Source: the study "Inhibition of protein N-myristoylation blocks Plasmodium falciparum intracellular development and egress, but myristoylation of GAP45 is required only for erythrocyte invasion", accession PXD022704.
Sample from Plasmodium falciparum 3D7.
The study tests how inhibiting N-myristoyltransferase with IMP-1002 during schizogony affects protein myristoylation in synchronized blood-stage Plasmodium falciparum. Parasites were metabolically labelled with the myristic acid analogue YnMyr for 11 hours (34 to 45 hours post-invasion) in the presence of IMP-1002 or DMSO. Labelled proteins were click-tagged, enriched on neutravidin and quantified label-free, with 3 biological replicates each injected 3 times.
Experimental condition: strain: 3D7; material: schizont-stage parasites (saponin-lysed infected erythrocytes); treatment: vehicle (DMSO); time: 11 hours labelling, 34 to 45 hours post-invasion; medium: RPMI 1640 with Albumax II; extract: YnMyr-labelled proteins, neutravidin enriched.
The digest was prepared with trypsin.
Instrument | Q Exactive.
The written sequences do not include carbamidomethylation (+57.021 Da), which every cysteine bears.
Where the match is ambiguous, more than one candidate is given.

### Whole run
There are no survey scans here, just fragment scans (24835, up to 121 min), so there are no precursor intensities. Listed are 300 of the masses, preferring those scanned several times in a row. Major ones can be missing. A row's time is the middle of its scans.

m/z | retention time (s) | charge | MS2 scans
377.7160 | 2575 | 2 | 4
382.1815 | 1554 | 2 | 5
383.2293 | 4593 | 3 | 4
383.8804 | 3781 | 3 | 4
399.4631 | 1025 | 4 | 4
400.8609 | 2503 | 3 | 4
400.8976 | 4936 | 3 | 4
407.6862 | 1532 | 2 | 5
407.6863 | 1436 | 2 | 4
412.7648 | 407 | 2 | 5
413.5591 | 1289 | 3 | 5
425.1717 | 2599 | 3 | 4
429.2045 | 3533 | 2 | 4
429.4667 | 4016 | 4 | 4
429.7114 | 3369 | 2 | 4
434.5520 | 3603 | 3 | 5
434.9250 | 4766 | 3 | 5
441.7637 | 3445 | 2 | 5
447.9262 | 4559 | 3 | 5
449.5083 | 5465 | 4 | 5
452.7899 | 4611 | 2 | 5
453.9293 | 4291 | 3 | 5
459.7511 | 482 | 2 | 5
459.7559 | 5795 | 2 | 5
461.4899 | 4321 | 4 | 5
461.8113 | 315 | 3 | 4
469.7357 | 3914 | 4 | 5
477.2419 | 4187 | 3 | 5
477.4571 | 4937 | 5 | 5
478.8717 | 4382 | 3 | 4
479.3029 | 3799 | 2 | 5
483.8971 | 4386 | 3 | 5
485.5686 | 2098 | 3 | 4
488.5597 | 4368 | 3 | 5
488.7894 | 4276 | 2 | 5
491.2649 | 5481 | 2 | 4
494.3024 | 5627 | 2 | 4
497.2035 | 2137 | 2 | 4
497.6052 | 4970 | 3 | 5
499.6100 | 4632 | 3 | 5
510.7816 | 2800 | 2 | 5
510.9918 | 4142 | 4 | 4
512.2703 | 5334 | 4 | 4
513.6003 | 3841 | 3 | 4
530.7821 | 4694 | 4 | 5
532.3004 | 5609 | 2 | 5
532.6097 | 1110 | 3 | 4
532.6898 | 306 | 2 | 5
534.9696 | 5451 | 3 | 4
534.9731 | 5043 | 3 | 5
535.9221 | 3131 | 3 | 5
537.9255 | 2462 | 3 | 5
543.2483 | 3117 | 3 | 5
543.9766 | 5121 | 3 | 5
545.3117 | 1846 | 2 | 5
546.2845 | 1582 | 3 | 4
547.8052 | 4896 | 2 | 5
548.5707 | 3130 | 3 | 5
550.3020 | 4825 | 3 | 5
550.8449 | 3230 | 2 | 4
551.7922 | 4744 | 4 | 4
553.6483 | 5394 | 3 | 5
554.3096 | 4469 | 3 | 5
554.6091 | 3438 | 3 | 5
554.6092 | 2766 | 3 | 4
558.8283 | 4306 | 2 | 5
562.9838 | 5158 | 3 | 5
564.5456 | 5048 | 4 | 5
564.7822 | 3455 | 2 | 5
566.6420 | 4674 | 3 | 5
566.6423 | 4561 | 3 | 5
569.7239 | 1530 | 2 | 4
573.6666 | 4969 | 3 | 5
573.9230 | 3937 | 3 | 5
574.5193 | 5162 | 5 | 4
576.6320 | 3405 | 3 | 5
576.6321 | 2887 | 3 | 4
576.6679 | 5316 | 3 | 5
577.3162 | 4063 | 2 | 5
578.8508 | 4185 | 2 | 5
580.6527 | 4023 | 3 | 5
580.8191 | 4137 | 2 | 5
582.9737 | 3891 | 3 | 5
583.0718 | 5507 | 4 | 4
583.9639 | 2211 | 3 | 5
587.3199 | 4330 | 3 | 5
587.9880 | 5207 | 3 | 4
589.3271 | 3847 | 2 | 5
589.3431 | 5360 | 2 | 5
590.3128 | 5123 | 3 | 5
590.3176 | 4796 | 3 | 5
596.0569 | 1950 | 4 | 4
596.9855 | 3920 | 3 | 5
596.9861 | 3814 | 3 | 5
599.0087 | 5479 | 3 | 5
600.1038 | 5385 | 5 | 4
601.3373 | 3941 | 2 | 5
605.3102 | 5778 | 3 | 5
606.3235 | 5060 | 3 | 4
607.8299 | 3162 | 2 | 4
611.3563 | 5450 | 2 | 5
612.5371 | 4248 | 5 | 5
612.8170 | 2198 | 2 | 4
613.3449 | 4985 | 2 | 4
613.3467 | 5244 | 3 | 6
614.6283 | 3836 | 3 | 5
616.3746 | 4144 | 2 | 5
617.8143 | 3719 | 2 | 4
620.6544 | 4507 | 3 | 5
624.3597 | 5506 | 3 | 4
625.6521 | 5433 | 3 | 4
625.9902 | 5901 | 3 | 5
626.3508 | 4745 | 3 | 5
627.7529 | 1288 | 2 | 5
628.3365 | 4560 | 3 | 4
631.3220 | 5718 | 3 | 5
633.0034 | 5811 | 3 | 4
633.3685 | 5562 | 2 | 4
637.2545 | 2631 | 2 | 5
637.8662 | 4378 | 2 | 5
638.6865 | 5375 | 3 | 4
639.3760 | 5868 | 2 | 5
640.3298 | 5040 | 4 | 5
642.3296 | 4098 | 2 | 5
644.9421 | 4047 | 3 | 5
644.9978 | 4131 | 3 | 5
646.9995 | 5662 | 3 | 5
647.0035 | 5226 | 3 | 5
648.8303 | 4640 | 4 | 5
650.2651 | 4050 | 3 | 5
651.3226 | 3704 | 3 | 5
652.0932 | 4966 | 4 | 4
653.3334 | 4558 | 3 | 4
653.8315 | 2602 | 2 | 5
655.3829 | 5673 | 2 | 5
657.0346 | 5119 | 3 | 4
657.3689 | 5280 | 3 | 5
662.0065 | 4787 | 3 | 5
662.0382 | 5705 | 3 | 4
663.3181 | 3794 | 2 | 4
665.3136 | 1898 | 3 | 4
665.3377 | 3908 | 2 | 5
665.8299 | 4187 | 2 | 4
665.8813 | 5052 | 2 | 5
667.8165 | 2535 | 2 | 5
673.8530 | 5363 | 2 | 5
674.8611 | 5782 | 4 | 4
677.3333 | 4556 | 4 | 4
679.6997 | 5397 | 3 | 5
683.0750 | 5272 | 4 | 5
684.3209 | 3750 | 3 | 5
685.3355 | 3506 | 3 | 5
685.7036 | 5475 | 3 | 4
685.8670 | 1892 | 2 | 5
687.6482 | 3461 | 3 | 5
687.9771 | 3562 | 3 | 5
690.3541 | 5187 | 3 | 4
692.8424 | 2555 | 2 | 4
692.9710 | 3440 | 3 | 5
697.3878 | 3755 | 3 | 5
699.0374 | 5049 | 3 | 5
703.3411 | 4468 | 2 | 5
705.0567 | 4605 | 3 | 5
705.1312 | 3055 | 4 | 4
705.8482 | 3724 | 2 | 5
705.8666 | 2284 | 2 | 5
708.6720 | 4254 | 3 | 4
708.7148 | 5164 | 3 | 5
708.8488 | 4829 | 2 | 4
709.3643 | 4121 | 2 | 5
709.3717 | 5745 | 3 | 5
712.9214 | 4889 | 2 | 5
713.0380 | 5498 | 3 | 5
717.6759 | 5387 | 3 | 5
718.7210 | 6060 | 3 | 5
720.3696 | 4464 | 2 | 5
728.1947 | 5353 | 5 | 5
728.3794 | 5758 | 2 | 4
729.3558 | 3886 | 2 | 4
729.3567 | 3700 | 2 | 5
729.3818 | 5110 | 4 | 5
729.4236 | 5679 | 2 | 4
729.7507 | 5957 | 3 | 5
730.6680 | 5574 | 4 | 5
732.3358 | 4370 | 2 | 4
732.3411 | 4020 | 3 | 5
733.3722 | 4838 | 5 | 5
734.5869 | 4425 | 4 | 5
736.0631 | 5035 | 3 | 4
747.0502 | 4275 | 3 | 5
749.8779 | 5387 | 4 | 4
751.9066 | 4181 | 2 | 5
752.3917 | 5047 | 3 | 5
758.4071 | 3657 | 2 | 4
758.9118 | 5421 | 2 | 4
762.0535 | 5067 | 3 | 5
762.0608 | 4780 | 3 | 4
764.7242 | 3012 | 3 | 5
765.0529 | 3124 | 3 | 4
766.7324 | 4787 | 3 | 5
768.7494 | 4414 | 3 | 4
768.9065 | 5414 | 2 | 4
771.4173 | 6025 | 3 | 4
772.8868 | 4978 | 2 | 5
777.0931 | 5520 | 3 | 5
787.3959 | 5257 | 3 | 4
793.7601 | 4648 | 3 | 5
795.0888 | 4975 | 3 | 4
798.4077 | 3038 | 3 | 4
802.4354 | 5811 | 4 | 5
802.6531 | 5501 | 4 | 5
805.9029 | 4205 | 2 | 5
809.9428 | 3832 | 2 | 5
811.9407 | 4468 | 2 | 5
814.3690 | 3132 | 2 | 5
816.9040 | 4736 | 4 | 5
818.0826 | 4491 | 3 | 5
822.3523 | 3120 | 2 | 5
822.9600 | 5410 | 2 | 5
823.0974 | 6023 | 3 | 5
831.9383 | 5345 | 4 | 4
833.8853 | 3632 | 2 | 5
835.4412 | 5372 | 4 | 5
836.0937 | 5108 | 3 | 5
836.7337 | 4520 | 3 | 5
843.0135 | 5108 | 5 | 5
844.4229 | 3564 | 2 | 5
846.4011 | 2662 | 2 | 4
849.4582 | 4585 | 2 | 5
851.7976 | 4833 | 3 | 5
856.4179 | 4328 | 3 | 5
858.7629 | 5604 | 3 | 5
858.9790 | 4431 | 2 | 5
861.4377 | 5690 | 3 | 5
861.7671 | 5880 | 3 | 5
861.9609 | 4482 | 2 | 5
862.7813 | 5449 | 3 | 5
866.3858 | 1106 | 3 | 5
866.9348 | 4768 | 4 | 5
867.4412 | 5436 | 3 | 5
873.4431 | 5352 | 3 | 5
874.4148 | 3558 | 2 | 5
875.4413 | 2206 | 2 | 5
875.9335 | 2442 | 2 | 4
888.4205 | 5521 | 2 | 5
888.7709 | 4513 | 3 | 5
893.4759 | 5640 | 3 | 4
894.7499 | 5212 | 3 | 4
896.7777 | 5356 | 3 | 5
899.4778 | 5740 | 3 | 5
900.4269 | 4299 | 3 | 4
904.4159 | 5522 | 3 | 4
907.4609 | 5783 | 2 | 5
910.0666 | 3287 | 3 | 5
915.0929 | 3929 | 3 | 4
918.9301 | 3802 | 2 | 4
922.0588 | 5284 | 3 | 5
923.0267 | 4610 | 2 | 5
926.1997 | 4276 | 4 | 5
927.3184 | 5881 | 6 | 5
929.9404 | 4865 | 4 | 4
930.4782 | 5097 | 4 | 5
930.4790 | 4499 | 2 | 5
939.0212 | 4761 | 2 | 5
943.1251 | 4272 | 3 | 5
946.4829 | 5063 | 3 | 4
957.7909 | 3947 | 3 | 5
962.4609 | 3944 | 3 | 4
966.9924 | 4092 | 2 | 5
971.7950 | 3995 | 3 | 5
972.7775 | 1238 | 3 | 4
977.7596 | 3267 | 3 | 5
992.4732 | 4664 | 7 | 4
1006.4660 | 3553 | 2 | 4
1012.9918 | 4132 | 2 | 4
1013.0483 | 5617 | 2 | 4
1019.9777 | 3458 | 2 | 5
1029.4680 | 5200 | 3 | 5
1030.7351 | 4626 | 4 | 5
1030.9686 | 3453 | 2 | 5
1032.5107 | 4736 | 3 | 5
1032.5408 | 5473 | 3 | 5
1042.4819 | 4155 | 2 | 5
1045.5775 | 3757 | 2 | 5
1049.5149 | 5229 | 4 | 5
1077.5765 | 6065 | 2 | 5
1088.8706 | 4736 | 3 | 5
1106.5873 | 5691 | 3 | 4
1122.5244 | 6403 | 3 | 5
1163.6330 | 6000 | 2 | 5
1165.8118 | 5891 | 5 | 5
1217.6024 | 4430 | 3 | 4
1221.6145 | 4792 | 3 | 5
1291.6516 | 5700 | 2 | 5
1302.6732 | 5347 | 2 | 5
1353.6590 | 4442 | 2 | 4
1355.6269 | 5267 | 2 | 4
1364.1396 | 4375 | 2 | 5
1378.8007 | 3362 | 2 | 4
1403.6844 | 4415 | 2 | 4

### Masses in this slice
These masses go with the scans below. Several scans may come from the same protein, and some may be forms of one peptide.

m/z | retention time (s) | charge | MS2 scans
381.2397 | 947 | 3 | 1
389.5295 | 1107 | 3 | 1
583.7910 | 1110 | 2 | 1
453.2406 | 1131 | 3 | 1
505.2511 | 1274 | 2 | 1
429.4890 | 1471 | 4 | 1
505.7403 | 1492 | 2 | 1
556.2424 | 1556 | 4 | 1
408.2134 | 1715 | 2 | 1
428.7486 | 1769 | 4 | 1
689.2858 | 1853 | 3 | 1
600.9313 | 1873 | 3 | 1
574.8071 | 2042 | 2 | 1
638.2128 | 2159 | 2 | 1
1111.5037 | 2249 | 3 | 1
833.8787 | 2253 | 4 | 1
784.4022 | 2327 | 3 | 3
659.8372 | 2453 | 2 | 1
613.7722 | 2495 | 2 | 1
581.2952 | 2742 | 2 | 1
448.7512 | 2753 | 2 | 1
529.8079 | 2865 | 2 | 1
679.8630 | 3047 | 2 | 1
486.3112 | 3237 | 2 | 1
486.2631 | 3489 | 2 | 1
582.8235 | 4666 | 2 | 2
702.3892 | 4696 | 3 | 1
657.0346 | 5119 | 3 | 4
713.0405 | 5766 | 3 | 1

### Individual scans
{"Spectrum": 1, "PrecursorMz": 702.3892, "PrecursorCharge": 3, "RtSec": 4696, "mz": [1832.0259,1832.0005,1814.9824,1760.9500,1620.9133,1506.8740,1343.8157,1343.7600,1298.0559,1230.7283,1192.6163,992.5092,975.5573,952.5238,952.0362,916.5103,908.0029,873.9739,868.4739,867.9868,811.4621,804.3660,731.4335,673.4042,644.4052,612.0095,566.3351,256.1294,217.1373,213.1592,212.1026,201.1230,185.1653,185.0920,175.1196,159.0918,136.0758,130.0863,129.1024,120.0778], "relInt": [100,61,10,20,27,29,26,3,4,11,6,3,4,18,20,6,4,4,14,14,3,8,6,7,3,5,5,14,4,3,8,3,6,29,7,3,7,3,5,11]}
Interpreted peaks:
136.0758	Y immonium
175.1196	y1
185.0920	b2-H2O
185.1653	int. LV-CO
201.1230	int. IS
212.1026	int. PN
213.1592	int. LV
256.1294	b3-H2O
566.3351	y10(2+)
644.4052	y6
867.9868	y15(2+)
908.0029	y16-NH3(2+)
916.5103	y16(2+)
952.0362	y17(2+)
975.5573	y9
1230.7283	y11
1343.8157	y12
1506.8740	y13
1620.9133	y14
1814.9824	y16-NH3
1832.0005	b17
1832.0259	y16
Proposed peptides:
- TTAPNNYLVRPSFGLISVR, probability 99%
Source protein: Vesicle-associated membrane protein, putative (PF3D7_1439800, Q8IL71)

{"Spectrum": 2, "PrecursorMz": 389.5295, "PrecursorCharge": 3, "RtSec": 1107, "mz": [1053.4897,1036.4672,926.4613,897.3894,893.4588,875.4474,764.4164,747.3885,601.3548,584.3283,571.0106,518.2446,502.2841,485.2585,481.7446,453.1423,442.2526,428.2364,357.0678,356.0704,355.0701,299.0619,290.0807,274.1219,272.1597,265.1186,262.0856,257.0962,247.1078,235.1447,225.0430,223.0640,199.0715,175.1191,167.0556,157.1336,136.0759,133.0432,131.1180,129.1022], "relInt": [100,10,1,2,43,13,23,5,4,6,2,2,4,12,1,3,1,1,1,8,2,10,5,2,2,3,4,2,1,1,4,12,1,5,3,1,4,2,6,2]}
Interpreted peaks:
133.0432	C(cam) immonium
136.0759	Y immonium
175.1191	y1
262.0856	int. CE-CO
274.1219	b2
290.0807	int. CE
428.2364	y3-NH3
453.1423	int. CEY
485.2585	y4-NH3
502.2841	y4
518.2446	y8-H2O(2+)
584.3283	y5-NH3
601.3548	y5
747.3885	y6-NH3
764.4164	y6
875.4474	y7-H2O
893.4588	y7
1036.4672	y8-NH3
1053.4897	y8
Proposed peptides:
- LCEYVGNRR, probability 99%
Source protein: Merozoite surface protein 4 (PF3D7_0207000, Q7KWJ2)

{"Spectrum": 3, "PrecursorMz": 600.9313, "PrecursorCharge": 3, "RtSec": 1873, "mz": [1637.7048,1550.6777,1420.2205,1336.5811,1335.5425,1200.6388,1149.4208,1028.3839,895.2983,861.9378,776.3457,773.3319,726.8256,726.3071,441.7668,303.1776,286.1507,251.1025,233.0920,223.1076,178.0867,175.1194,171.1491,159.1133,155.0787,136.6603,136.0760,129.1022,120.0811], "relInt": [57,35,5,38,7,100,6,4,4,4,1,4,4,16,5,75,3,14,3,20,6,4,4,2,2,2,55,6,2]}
Interpreted peaks:
120.0811	F immonium
136.0760	Y immonium
175.1194	y1
223.1076	a2
233.0920	b2-H2O
251.1025	b2
286.1507	y2-NH3
303.1776	y2
726.3071	b6
1336.5811	y10
1550.6777	y12
1637.7048	y13
Proposed peptides:
- YSVDNFNEREEDQR, probability 90%
Source protein: Uncharacterized protein (PF3D7_1344700, A0A5K1K8X4)

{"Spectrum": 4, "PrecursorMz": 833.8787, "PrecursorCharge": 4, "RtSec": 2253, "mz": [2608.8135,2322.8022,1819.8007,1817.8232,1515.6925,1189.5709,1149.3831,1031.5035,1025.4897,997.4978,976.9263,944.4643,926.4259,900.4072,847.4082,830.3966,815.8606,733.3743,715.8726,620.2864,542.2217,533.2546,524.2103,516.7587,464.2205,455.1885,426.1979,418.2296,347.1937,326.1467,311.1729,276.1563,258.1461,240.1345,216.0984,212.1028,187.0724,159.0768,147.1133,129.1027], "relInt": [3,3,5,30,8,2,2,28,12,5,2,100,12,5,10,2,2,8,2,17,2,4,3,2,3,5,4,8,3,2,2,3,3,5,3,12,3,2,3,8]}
Interpreted peaks:
129.1027	y1-H2O
147.1133	y1
159.0768	a2
187.0724	b2
212.1028	int. PN
216.0984	int. NT
258.1461	y2-H2O
276.1563	y2
311.1729	int. PNV
326.1467	int. PGGN
347.1937	y3
418.2296	y4
426.1979	b4-H2O
455.1885	int. PGGNE
464.2205	y9-NH3(2+)
533.2546	y5
542.2217	int. PGGNES
620.2864	y6
733.3743	y7
830.3966	y8-NH3
847.4082	y8
900.4072	y19-H2O(2+)
926.4259	b9
944.4643	y9
976.9263	b20-NH3(2+)
997.4978	a10
1025.4897	b10
1031.5035	y10
1189.5709	y12
1515.6925	b15
1817.8232	y19
Proposed peptides:
- GEEKPNVDGVSTSNTPGGNESSSASPNLSDAAEK, probability 90%
Source protein: Merozoite surface protein 4 (PF3D7_0207000, Q7KWJ2)

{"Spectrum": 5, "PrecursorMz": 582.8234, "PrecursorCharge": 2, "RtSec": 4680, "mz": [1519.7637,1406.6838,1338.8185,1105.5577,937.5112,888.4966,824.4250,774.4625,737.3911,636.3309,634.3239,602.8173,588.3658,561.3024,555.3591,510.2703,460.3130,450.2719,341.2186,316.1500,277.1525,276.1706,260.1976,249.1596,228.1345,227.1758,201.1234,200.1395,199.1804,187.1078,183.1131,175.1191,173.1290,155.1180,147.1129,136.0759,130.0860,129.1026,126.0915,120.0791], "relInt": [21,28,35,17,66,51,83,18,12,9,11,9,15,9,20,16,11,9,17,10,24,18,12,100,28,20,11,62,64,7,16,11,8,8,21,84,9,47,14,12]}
Interpreted peaks:
120.0791	F immonium
175.1191	y1
200.1395	a2
228.1345	b2
341.2186	b3
510.2703	y4
737.3911	y6
824.4250	y7
937.5112	y8
Proposed peptides:
- NLISNIFSTR, probability 95%
Source protein: DnaJ protein, putative (PF3D7_0523400, Q8I3N0)

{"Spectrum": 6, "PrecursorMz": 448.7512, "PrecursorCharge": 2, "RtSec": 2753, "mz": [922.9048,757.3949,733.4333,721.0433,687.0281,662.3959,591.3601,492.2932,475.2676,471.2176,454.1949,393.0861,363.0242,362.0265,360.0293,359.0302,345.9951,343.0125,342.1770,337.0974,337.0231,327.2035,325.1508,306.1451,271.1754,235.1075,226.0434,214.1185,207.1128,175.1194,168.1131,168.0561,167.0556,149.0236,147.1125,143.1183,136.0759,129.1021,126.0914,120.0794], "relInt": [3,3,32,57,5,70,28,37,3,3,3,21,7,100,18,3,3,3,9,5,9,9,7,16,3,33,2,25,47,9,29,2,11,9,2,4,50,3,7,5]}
Interpreted peaks:
120.0794	F immonium
136.0759	Y immonium
175.1194	y1
207.1128	a2
235.1075	b2
271.1754	y2-NH3
306.1451	b3
475.2676	y4-NH3
492.2932	y4
591.3601	y5
662.3959	y6
733.4333	y7
Proposed peptides:
- YAAVGFIR, probability 98%
Source protein: T-cell immunomodulatory protein homolog (PFE1445c, Q8I3H7)

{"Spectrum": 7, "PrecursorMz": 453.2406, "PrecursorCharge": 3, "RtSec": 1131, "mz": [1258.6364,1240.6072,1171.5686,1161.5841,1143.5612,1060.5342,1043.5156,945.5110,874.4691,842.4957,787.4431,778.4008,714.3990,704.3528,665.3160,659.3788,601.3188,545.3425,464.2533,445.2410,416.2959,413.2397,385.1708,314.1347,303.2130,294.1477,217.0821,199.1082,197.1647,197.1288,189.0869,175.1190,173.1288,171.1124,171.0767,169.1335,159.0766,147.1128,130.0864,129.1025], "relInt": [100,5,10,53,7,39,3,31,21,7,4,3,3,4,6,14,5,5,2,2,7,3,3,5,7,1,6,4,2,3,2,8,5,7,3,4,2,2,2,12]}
Interpreted peaks:
159.0766	int. AS
169.1335	a2
171.1124	int. PT-CO
175.1190	y1
189.0869	int. TD-CO
197.1288	b2
199.1082	int. PT
217.0821	int. TD
303.2130	y2
314.1347	int. PTD
385.1708	int. PTDA
416.2959	y3
464.2533	y8-H2O(2+)
545.3425	y4
659.3788	y5
787.4431	y6
874.4691	y7
945.5110	y8
1043.5156	y9-NH3
1060.5342	y9
1143.5612	y10-H2O
1161.5841	y10
1240.6072	y11-H2O
1258.6364	y11
Proposed peptides:
- VPTDASQNEIKR, probability 99%
Source protein: DnaJ protein, putative (PF3D7_0523400, Q8I3N0)

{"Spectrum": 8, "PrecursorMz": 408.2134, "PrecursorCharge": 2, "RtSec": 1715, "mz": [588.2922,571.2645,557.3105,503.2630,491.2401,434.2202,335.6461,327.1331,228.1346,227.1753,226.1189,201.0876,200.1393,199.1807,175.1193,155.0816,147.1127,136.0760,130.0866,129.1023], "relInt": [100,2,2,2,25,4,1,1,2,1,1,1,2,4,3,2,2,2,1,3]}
Interpreted peaks:
155.0816	int. PG
175.1193	y1
200.1393	a3
228.1346	b3
434.2202	y3
491.2401	y4
571.2645	y5-NH3
588.2922	y5
Proposed peptides:
- GGLPGMQR, probability 98%
Source protein: Vesicle-associated membrane protein, putative (PF3D7_1439800, Q8IL71)

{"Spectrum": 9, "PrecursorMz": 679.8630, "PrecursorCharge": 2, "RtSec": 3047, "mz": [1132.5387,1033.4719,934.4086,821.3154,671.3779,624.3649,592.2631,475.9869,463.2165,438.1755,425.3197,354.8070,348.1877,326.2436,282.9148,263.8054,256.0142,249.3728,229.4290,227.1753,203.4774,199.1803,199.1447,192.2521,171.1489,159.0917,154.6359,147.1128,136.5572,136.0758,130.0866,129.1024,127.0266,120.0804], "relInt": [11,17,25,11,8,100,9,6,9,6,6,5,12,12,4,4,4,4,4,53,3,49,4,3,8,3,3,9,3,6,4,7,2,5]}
Interpreted peaks:
129.1024	y1-H2O
130.0866	y1-NH3
147.1128	y1
171.1489	int. VV-CO
199.1447	int. VV
199.1803	a2
227.1753	b2
326.2436	b3
348.1877	y3
425.3197	b4
463.2165	y4
592.2631	y5
821.3154	y7
934.4086	y8
1033.4719	y9
1132.5387	y10
Proposed peptides:
- LIVVLNDEN[+0.9840]NSK, probability 95%
Source protein: Vesicle-associated membrane protein, putative (PF3D7_1439800, Q8IL71)

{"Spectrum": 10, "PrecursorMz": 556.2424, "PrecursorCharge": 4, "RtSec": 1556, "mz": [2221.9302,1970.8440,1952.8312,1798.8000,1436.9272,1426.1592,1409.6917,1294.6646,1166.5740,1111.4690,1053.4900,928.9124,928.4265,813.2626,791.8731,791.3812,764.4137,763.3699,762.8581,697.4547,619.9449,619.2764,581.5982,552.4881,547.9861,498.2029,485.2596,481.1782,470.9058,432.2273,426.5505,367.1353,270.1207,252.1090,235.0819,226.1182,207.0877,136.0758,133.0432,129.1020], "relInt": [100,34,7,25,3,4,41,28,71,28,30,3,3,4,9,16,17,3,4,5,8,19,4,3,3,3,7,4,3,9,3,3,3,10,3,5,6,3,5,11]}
Interpreted peaks:
133.0432	C(cam) immonium
136.0758	Y immonium
235.0819	b2-NH3
252.1090	b2
367.1353	b3
432.2273	y10(3+)
481.1782	b5
485.2596	y4-NH3
619.2764	y16(3+)
762.8581	y12(2+)
764.4137	y6
791.3812	y13(2+)
813.2626	b8
1053.4900	y8
1111.4690	precursor(2+)
1166.5740	y9
1294.6646	y10
1409.6917	y11
1798.8000	y15
1952.8312	y17-H2O
1970.8440	y17
Proposed peptides:
- HNN[+0.9840]GGCGDDKLCEYVGNRR, probability 98%
Source protein: Merozoite surface protein 4 (PF3D7_0207000, Q7KWJ2)

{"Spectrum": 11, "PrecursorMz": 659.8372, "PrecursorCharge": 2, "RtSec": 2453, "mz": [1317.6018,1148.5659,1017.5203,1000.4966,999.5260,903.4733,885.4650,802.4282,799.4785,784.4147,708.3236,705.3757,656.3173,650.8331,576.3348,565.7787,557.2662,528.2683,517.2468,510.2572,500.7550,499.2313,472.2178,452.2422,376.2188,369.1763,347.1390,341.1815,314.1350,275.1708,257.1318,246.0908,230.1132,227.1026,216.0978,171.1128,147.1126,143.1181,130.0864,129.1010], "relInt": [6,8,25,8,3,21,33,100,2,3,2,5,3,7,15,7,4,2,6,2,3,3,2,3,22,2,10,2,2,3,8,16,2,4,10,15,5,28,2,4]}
Interpreted peaks:
129.1010	y1-H2O
130.0864	y1-NH3
143.1181	a2
147.1126	y1
171.1128	b2
216.0978	int. NT
227.1026	int. PE
230.1132	int. TQ
246.0908	int. MN
275.1708	y2
314.1350	int. PES
347.1390	int. MNT
376.2188	y3
452.2422	y8(2+)
499.2313	b5-H2O
500.7550	y9-NH3(2+)
517.2468	b5
528.2683	int. PESIT
565.7787	y10-H2O(2+)
576.3348	y5
650.8331	precursor-H2O(2+)
705.3757	y6
784.4147	y7-H2O
802.4282	y7
885.4650	y8-H2O
903.4733	y8
1000.4966	y9-NH3
1017.5203	y9
1148.5659	y10
Proposed peptides:
- GIMNTPESITQK, probability 99%
Source protein: DnaJ protein, putative (PF3D7_0523400, Q8I3N0)

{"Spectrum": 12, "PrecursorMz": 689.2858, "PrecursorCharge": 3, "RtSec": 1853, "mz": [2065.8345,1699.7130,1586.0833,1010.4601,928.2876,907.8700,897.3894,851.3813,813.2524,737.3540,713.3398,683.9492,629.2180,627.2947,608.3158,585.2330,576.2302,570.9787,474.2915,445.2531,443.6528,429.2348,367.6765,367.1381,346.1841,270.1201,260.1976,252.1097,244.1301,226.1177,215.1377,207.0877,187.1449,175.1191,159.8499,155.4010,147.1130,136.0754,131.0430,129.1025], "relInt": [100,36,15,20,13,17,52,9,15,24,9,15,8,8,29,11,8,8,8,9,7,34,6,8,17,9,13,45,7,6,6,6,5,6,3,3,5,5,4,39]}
Against scan 10, the neutral mass is about 156.10 Da lighter. Recurring here: that scan's b2, b3 and b8. Moved by the same mass: scan 10's y6 to 608.3158 (y5 here), y8 to 897.3894 (y7 here), y9 to 1010.4601 (y8 here).
Interpreted peaks:
136.0754	Y immonium
175.1191	y1
244.1301	int. DK
252.1097	b2
346.1841	y3
367.1381	b3
445.2531	y4
576.2302	b11-H2O(2+)
585.2330	b11(2+)
608.3158	y5
627.2947	y10(2+)
737.3540	y6
813.2524	b8
897.3894	y7
907.8700	y16(2+)
928.2876	b9
1010.4601	y8
1699.7130	y15
2065.8345	precursor
Proposed peptides:
- HNN[+0.9840]GGCGDDKLCEYVGNR, probability 98%
Source protein: Merozoite surface protein 4 (PF3D7_0207000, Q7KWJ2)

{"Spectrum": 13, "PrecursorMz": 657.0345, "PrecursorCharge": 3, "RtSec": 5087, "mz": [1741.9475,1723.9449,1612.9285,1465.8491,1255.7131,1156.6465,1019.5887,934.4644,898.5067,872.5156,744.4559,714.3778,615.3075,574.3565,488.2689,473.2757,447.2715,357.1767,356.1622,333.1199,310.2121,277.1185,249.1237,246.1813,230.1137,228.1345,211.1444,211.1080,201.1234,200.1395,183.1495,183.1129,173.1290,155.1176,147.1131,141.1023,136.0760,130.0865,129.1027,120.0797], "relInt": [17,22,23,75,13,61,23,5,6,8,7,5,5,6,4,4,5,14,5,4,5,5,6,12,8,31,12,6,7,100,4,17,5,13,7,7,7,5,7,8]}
Interpreted peaks:
120.0797	F immonium
129.1027	y1-H2O
130.0865	y1-NH3
147.1131	y1
173.1290	y3(2+)
183.1129	int. VT-H2O
183.1495	int. PL-CO
200.1395	a2
201.1234	int. VT
211.1080	b2-NH3
211.1444	int. PL
228.1345	b2
230.1137	int. TQ
246.1813	y2
249.1237	int. EF-CO
277.1185	int. EF
310.2121	int. PLV
357.1767	b3
447.2715	int. PLVH
574.3565	y5
714.3778	b6
744.4559	y7
872.5156	y8
1019.5887	y9
1156.6465	y10
1255.7131	y11
1465.8491	y13
1612.9285	y14
1741.9475	y15
Proposed peptides:
- NIEFPLVHFQAVTQVVK, probability 99%
Source protein: Vesicle-associated membrane protein, putative (PF3D7_1439800, Q8IL71)

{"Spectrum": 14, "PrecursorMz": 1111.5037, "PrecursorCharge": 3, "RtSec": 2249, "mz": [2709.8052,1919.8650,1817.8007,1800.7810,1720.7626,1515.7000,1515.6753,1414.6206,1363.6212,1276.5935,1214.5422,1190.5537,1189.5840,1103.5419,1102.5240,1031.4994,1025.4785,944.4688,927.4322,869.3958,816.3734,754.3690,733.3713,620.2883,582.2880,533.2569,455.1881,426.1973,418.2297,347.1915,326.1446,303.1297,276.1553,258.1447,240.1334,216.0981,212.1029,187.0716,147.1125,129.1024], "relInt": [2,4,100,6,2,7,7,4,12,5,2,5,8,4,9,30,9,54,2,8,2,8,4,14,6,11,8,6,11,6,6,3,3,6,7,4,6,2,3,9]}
Same neutral mass as scan 4, in a different charge state and at about the same time. The peaks in common include scan 4's y4, y5, y6, y7, y9, y10, y12 and y19.
Interpreted peaks:
129.1024	y1-H2O
147.1125	y1
187.0716	b2
212.1029	int. PN
216.0981	int. NT
258.1447	y2-H2O
276.1553	y2
303.1297	int. TSN
326.1446	int. PGGN
347.1915	y3
418.2297	y4
426.1973	b4-H2O
455.1881	int. PGGNE
533.2569	y5
582.2880	int. PNVDGV
620.2883	y6
733.3713	y7
754.3690	b7
869.3958	b8
927.4322	y9-NH3
944.4688	y9
1025.4785	b10
1031.4994	y10
1102.5240	y11
1189.5840	y12
1276.5935	y13
1363.6212	y14
1414.6206	b14
1515.7000	b15
1720.7626	y18
1800.7810	y19-NH3
1817.8007	y19
Proposed peptides:
- GEEKPNVDGVSTSNTPGGNESSSASPNLSDAAEK, probability 99%
Source protein: Merozoite surface protein 4 (PF3D7_0207000, Q7KWJ2)

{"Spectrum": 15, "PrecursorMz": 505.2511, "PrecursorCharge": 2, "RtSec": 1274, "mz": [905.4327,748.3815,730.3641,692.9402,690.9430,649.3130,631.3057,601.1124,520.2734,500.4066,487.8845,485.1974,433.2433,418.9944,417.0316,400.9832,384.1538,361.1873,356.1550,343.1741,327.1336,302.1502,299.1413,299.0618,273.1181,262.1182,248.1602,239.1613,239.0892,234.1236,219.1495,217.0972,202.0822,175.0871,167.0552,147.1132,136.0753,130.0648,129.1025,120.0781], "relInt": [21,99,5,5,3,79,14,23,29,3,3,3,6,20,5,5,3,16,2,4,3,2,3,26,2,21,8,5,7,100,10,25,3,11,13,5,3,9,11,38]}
Interpreted peaks:
120.0781	F immonium
129.1025	y1-H2O
147.1132	y1
202.0822	int. SN
234.1236	a2
248.1602	y2
262.1182	b2
273.1181	int. SNA
343.1741	b3-H2O
361.1873	b3
433.2433	y4
520.2734	y5
631.3057	y6-H2O
649.3130	y6
730.3641	y7-H2O
748.3815	y7
Proposed peptides:
- NFVESNATK, probability 99%
Source protein: DnaJ protein, putative (PF3D7_1413900, Q8ILV6)

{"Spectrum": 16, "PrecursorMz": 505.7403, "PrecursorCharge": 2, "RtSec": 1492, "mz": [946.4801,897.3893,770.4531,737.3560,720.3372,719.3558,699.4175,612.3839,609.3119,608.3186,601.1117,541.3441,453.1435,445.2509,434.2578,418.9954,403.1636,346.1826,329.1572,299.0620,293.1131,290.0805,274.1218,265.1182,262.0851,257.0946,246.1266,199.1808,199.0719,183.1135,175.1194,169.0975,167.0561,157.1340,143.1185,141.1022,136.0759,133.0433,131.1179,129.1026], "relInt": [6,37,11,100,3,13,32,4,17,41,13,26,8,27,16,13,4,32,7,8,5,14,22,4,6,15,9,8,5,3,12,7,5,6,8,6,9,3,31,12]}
Relative to scan 2, the neutral mass is about 156.10 Da lighter. Shared peaks include scan 2's b2 and y1. Moved by the same mass: scan 2's y4 to 346.1826 (y3 here), y5 to 445.2509 (y4 here), y6 to 608.3186 (y5 here), y7 to 737.3560 (y6 here), y8 to 897.3893 (y7 here).
Interpreted peaks:
133.0433	C(cam) immonium
136.0759	Y immonium
175.1194	y1
246.1266	a2
262.0851	int. CE-CO
265.1182	int. EY-CO
274.1218	b2
290.0805	int. CE
293.1131	int. EY
329.1572	y3-NH3
346.1826	y3
403.1636	b3
445.2509	y4
453.1435	int. CEY
608.3186	y5
720.3372	y6-NH3
737.3560	y6
897.3893	y7
Proposed peptides:
- LCEYVGNR, probability 99%
Source protein: Merozoite surface protein 4 (PF3D7_0207000, Q7KWJ2)

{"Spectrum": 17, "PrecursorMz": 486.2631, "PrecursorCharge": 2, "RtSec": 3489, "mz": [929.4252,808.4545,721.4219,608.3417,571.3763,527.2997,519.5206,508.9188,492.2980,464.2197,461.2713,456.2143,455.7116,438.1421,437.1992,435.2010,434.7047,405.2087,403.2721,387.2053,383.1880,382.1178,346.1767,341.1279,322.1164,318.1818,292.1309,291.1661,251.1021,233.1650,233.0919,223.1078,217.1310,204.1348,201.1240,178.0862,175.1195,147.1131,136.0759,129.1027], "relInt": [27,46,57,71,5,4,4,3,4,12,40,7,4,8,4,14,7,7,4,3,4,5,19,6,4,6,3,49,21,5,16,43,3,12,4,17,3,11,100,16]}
Interpreted peaks:
129.1027	y1-H2O
136.0759	Y immonium
147.1131	y1
201.1240	int. SL
204.1348	y2
223.1078	a2
233.0919	b2-H2O
251.1021	b2
291.1661	y3
318.1818	int. LFG
346.1767	b3-H2O
461.2713	y5
608.3417	y6
721.4219	y7
808.4545	y8
Proposed peptides:
- YSLFGISGK, probability 99%
Source protein: DnaJ protein, putative (PF3D7_0523400, Q8I3N0)

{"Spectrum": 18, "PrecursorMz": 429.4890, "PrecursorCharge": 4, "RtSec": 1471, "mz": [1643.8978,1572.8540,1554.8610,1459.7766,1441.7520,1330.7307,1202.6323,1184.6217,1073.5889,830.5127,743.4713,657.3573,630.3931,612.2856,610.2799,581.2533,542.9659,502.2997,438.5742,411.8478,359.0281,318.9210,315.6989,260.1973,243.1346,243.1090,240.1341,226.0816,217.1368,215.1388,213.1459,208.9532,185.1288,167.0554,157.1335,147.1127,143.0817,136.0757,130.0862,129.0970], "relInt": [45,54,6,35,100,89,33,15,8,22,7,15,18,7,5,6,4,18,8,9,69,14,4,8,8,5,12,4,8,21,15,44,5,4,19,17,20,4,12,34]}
Interpreted peaks:
130.0862	y1-NH3
143.0817	b2
147.1127	y1
157.1335	int. AL-CO
185.1288	int. AL
215.1388	int. LE-CO
243.1090	int. NQ
243.1346	int. LE
260.1973	y2
315.6989	y5(2+)
502.2997	y4
630.3931	y5
657.3573	y11-NH3(2+)
743.4713	y6
830.5127	y7
1073.5889	y9
1184.6217	y10-H2O
1202.6323	y10
1330.7307	y11
1441.7520	y12-H2O
1459.7766	y12
1554.8610	y13-H2O
1572.8540	y13
1643.8978	y14
Proposed peptides:
- AALEKENESLKNQLK, probability 99%
Source protein: Vesicle-associated membrane protein, putative (PF3D7_1439800, Q8IL71)

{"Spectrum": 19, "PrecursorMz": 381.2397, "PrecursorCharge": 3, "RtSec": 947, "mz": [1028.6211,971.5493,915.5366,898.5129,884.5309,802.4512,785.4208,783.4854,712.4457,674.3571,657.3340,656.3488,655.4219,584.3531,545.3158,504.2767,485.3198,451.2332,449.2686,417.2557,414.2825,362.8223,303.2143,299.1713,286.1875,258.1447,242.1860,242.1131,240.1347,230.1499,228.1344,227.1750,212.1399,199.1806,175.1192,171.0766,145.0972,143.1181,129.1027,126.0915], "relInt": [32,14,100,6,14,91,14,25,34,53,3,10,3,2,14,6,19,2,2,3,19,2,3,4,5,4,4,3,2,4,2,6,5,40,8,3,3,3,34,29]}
Interpreted peaks:
175.1192	y1
199.1806	a2
227.1750	b2
230.1499	int. KE-CO
240.1347	int. KE-H2O
242.1860	int. IK
258.1447	int. KE
286.1875	y2-NH3
303.2143	y2
417.2557	y3
449.2686	y7-H2O(2+)
545.3158	y4
656.3488	y5-H2O
657.3340	y5-NH3
674.3571	y5
785.4208	y6-NH3
802.4512	y6
898.5129	y7-NH3
915.5366	y7
1028.6211	y8
Proposed peptides:
- LIIKEQNKR, probability 99%
Source protein: DnaJ protein, putative (PF3D7_0523400, Q8I3N0)

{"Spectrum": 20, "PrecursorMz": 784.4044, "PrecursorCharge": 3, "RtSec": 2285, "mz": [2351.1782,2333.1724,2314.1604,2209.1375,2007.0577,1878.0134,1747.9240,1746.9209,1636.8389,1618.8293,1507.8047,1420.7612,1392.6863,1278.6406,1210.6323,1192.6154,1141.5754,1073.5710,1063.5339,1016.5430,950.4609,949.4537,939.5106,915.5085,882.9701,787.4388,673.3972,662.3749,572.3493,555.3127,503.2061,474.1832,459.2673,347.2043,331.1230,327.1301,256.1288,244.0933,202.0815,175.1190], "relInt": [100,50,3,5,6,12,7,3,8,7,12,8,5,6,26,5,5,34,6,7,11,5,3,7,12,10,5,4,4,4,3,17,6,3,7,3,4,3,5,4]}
Interpreted peaks:
175.1190	y1
787.4388	y7
1016.5430	b8
1073.5710	b9
1278.6406	y11
1747.9240	y15
Proposed peptides:
- AKEQFQK[+43.0058]IGEAYQVLGDVER, probability 25%
- AK[+43.0058]EQFQKIGEAYQVLGDVER, probability 10%
These differ only in where the modification sits.
Source protein: DnaJ protein, putative (PF3D7_0523400, Q8I3N0), if the peptide is right

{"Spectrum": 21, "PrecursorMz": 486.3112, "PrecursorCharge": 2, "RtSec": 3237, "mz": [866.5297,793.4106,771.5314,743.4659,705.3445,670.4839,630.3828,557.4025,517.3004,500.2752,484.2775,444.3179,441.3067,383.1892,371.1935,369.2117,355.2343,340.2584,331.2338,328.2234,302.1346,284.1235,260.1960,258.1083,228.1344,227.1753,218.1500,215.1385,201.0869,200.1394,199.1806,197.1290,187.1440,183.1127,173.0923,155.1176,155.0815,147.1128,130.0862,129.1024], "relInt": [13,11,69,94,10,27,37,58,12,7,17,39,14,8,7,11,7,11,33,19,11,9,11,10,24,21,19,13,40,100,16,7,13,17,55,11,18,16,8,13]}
Interpreted peaks:
129.1024	y1-H2O
130.0862	y1-NH3
147.1128	y1
173.0923	a2
187.1440	int. TL-CO
197.1290	int. TL-H2O
199.1806	int. LI-CO
200.1394	y2-H2O
201.0869	b2
215.1385	int. TL
218.1500	y2
227.1753	int. LI
284.1235	b3-H2O
302.1346	b3
328.2234	int. TLI
331.2338	y3
340.2584	int. LII
441.3067	int. TLII
444.3179	y4
557.4025	y5
670.4839	y6
771.5314	y7
Proposed peptides:
- AETLIILAK, probability 99%
Source protein: DnaJ protein, putative (PF3D7_0523400, Q8I3N0)

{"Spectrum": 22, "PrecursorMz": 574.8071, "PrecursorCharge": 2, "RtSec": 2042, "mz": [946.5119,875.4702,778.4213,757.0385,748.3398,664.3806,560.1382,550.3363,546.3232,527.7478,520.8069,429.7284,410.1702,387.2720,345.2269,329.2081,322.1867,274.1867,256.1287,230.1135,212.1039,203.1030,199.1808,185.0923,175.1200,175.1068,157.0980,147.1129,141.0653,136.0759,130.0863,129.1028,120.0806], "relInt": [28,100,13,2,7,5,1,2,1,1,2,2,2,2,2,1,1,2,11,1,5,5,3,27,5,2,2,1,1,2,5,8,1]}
Compared with scan 1, the neutral mass is about 956.55 Da lighter. Recurring here: scan 1's y1. Moved by the same mass: scan 1's y11 to 274.1867 (y2 here), y12 to 387.2720 (y3 here), y13 to 550.3363 (y4 here), y14 to 664.3806 (y5 here), y16 to 875.4702 (y7 here).
Interpreted peaks:
136.0759	Y immonium
175.1068	a2
175.1200	y1
185.0923	b2-H2O
203.1030	b2
212.1039	int. PN
256.1287	b3-H2O
274.1867	y2
387.2720	y3
429.7284	y7-NH3(2+)
550.3363	y4
664.3806	y5
778.4213	y6
875.4702	y7
946.5119	y8
Proposed peptides:
- TTAPNNYLVR, probability 99%
Source protein: Vesicle-associated membrane protein, putative (PF3D7_1439800, Q8IL71)

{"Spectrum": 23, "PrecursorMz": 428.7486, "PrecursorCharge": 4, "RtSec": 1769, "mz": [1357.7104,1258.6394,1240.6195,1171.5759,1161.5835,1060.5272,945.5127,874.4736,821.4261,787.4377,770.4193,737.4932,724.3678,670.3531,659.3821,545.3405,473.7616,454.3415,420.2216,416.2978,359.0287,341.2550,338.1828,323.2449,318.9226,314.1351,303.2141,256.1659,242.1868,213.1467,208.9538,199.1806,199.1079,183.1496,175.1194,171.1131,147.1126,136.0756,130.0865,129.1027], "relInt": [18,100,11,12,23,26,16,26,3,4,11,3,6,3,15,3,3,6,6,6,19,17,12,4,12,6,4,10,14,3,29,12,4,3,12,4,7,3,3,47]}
Against scan 7, this peptide measures about 354.27 Da heavier. Shared peaks include that scan's y4, y5, y6, y7, y8, y9, y10 and y11.
Interpreted peaks:
171.1131	int. PT-CO
175.1194	y1
199.1079	int. PT
199.1806	a2
242.1868	int. LK
303.2141	y2
314.1351	int. PTD
341.2550	int. LKV
416.2978	y3
420.2216	y11(3+)
454.3415	b4
545.3405	y4
659.3821	y5
670.3531	y12-H2O(2+)
770.4193	y6-NH3
787.4377	y6
874.4736	y7
945.5127	y8
1060.5272	y9
1161.5835	y10
1240.6195	y11-H2O
1258.6394	y11
1357.7104	y12
Proposed peptides:
- ILKVPTDASQNEIKR, probability 99%
Source protein: DnaJ protein, putative (PF3D7_0523400, Q8I3N0)

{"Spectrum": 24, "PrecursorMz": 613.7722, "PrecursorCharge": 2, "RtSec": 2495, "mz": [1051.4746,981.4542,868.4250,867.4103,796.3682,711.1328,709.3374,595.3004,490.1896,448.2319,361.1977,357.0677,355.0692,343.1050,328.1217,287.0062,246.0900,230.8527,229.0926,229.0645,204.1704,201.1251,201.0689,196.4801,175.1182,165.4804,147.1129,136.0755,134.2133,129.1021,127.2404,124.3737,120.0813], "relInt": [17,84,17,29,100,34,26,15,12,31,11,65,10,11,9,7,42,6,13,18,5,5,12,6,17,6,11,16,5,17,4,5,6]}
Interpreted peaks:
120.0813	F immonium
175.1182	y1
229.0645	b2-NH3
229.0926	int. NN
246.0900	b2
343.1050	b3-NH3
361.1977	y2
448.2319	y3
595.3004	y4
709.3374	y5
796.3682	y6
867.4103	y7
981.4542	y8
Proposed peptides:
- MNNASNFSWR, probability 99%
Source protein: DnaJ protein, putative (PF3D7_1413900, Q8ILV6)

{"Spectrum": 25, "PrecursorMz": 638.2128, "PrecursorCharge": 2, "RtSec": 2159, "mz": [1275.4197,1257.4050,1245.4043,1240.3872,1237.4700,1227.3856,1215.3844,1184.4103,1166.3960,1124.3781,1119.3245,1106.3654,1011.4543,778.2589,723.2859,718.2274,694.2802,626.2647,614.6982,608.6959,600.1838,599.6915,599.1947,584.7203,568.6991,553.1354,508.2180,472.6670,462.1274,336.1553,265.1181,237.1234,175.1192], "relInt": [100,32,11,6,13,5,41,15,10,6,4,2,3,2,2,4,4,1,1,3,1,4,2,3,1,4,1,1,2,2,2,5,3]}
Interpreted peaks: no ion series assigned
Proposed peptides: none found

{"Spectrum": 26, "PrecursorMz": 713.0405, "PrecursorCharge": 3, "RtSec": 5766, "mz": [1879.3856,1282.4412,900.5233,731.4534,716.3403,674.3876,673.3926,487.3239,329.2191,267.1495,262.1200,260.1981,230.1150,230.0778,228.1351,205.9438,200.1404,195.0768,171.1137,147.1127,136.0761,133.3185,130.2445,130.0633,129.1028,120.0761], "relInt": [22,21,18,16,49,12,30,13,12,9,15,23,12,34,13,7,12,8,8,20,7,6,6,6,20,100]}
Interpreted peaks:
129.1028	y1-H2O
147.1127	y1
260.1981	y2
487.3239	y4
673.3926	y6
716.3403	b6
900.5233	y8
Proposed peptides:
- M[+15.9949]NNLNILFFNNLGENILK, probability 90%
Source protein: Elongation of fatty acids protein (PF3D7_0605900, C6KSQ7)

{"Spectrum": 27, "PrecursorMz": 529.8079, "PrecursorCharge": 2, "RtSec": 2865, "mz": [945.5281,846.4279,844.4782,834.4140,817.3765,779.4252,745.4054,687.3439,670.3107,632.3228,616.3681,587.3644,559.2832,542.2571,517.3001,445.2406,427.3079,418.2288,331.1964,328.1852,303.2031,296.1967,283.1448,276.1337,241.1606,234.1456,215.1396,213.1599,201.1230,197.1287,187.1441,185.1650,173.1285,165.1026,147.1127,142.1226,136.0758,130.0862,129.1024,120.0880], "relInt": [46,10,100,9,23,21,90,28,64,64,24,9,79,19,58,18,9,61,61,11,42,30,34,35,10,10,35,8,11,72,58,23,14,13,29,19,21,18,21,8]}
Interpreted peaks:
129.1024	y1-H2O
130.0862	y1-NH3
147.1127	y1
173.1285	int. TV-CO
185.1650	int. VI-CO
187.1441	a2
197.1287	b2-H2O
201.1230	int. TV
213.1599	int. VI
215.1396	b2
296.1967	b3-H2O
303.2031	y3
328.1852	int. VID
418.2288	y4
517.3001	y5
632.3228	y6
745.4054	y7
844.4782	y8
945.5281	y9
Proposed peptides:
- ITVIDVN[+0.9840]GVK, probability 99%
Source protein: T-cell immunomodulatory protein homolog (PFE1445c, Q8I3H7)

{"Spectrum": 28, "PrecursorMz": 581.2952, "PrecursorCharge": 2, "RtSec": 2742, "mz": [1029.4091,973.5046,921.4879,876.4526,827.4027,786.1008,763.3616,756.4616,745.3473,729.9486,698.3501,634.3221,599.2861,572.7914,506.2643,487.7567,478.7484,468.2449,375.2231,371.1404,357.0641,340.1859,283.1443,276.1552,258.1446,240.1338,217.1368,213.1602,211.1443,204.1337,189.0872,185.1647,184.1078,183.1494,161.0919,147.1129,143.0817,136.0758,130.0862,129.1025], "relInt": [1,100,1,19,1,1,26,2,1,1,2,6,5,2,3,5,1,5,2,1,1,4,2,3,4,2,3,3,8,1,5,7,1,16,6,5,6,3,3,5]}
Interpreted peaks:
129.1025	y1-H2O
130.0862	y1-NH3
147.1129	y1
161.0919	a2
183.1494	int. PL-CO
189.0872	b2
211.1443	int. PL
258.1446	a3
276.1552	y2
340.1859	int. PLE
375.2231	y3
468.2449	int. PLEQ
506.2643	y4
599.2861	int. PLEQM
634.3221	y5
698.3501	int. PLEQMV
763.3616	y6
876.4526	y7
973.5046	y8
Proposed peptides:
- STPLEQMVEK, probability 99%
Source protein: Elongation of fatty acids protein (PF3D7_0605900, C6KSQ7)

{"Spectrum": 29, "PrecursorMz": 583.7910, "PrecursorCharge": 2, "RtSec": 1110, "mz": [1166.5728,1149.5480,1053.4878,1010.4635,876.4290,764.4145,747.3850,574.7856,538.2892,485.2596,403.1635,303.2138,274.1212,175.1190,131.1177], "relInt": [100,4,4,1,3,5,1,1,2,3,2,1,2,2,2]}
The same neutral mass as scan 2, at another charge and at about the same time. Recurring here: scan 2's b2, y1, y6 and y8.
Interpreted peaks:
175.1190	y1
274.1212	b2
403.1635	b3
485.2596	y4-NH3
574.7856	precursor-H2O(2+)
747.3850	y6-NH3
764.4145	y6
876.4290	y7-NH3
1053.4878	y8
1166.5728	precursor
Proposed peptides:
- LCEYVGNRR, probability 99%
Source protein: Merozoite surface protein 4 (PF3D7_0207000, Q7KWJ2)

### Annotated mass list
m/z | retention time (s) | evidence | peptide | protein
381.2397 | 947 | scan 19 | LIIKEQNKR | DnaJ protein, putative (Q8I3N0)
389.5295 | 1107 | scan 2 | LCEYVGNRR | Merozoite surface protein 4 (Q7KWJ2)
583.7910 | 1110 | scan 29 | LCEYVGNRR | Merozoite surface protein 4 (Q7KWJ2)
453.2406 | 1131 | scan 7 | VPTDASQNEIKR | DnaJ protein, putative (Q8I3N0)
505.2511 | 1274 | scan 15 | NFVESNATK | DnaJ protein, putative (Q8ILV6)
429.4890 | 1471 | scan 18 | AALEKENESLKNQLK | Vesicle-associated membrane protein, putative (Q8IL71)
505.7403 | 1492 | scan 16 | LCEYVGNR | Merozoite surface protein 4 (Q7KWJ2)
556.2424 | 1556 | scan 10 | HNN[+0.9840]GGCGDDKLCEYVGNRR | Merozoite surface protein 4 (Q7KWJ2)
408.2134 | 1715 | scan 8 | GGLPGMQR | Vesicle-associated membrane protein, putative (Q8IL71)
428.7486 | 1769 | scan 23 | ILKVPTDASQNEIKR | DnaJ protein, putative (Q8I3N0)
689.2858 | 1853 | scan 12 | HNN[+0.9840]GGCGDDKLCEYVGNR | Merozoite surface protein 4 (Q7KWJ2)
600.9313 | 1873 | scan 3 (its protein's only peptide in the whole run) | YSVDNFNEREEDQR | Uncharacterized protein (A0A5K1K8X4) (rests on one peptide)
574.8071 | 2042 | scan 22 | TTAPNNYLVR | Vesicle-associated membrane protein, putative (Q8IL71)
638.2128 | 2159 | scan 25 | unknown | -
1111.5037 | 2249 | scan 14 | GEEKPNVDGVSTSNTPGGNESSSASPNLSDAAEK | Merozoite surface protein 4 (Q7KWJ2)
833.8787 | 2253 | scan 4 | GEEKPNVDGVSTSNTPGGNESSSASPNLSDAAEK | Merozoite surface protein 4 (Q7KWJ2)
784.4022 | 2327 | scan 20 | AKEQFQK[+43.0058]IGEAYQVLGDVER (only a guess) | DnaJ protein, putative (Q8I3N0), if the peptide is right
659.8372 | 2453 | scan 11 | GIMNTPESITQK | DnaJ protein, putative (Q8I3N0)
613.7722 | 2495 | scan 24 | MNNASNFSWR | DnaJ protein, putative (Q8ILV6)
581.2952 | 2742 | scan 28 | STPLEQMVEK | Elongation of fatty acids protein (C6KSQ7)
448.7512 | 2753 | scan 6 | YAAVGFIR | PFE1445c
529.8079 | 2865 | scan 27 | ITVIDVN[+0.9840]GVK | PFE1445c
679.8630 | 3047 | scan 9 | LIVVLNDEN[+0.9840]NSK | Vesicle-associated membrane protein, putative (Q8IL71)
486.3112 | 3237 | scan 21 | AETLIILAK | DnaJ protein, putative (Q8I3N0)
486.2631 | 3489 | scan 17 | YSLFGISGK | DnaJ protein, putative (Q8I3N0)
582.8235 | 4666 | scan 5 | NLISNIFSTR | DnaJ protein, putative (Q8I3N0)
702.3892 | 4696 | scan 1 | TTAPNNYLVRPSFGLISVR | Vesicle-associated membrane protein, putative (Q8IL71)
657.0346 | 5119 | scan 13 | NIEFPLVHFQAVTQVVK | Vesicle-associated membrane protein, putative (Q8IL71)
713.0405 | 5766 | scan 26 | M[+15.9949]NNLNILFFNNLGENILK | Elongation of fatty acids protein (C6KSQ7)

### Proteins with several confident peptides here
- Scans 1, 8, 9, 13, 18 and 22: 6 peptides of Vesicle-associated membrane protein, putative (PF3D7_1439800, Q8IL71). These scans cover residues 11-27, 42-60, 114-125, 170-177 and 194-208 of its 241 residues.
- Scans 2, 4, 10, 12, 14, 16 and 29: 5 peptides of Merozoite surface protein 4 (PF3D7_0207000, Q7KWJ2). These scans cover residues 45-78 and 209-227 of its 272 residues.
- Scans 5, 7, 11, 17, 19, 21 and 23: 7 peptides of DnaJ protein, putative (PF3D7_0523400, Q8I3N0). These scans cover residues 40-49, 121-132, 199-213, 311-319, 382-390 and 487-495 of its 533 residues. Scan 20 may belong here too.
- Scans 6 and 27: 2 peptides of T-cell immunomodulatory protein homolog (PFE1445c, Q8I3H7). These scans cover residues 531-538 and 583-592 of its 719 residues.
- Scans 15 and 24: 2 peptides of DnaJ protein, putative (PF3D7_1413900, Q8ILV6). These scans cover residues 267-276 and 353-361 of its 381 residues.
- Scans 26 and 28: 2 peptides of Elongation of fatty acids protein (PF3D7_0605900, C6KSQ7). These scans cover residues 1-18 and 87-96 of its 293 residues.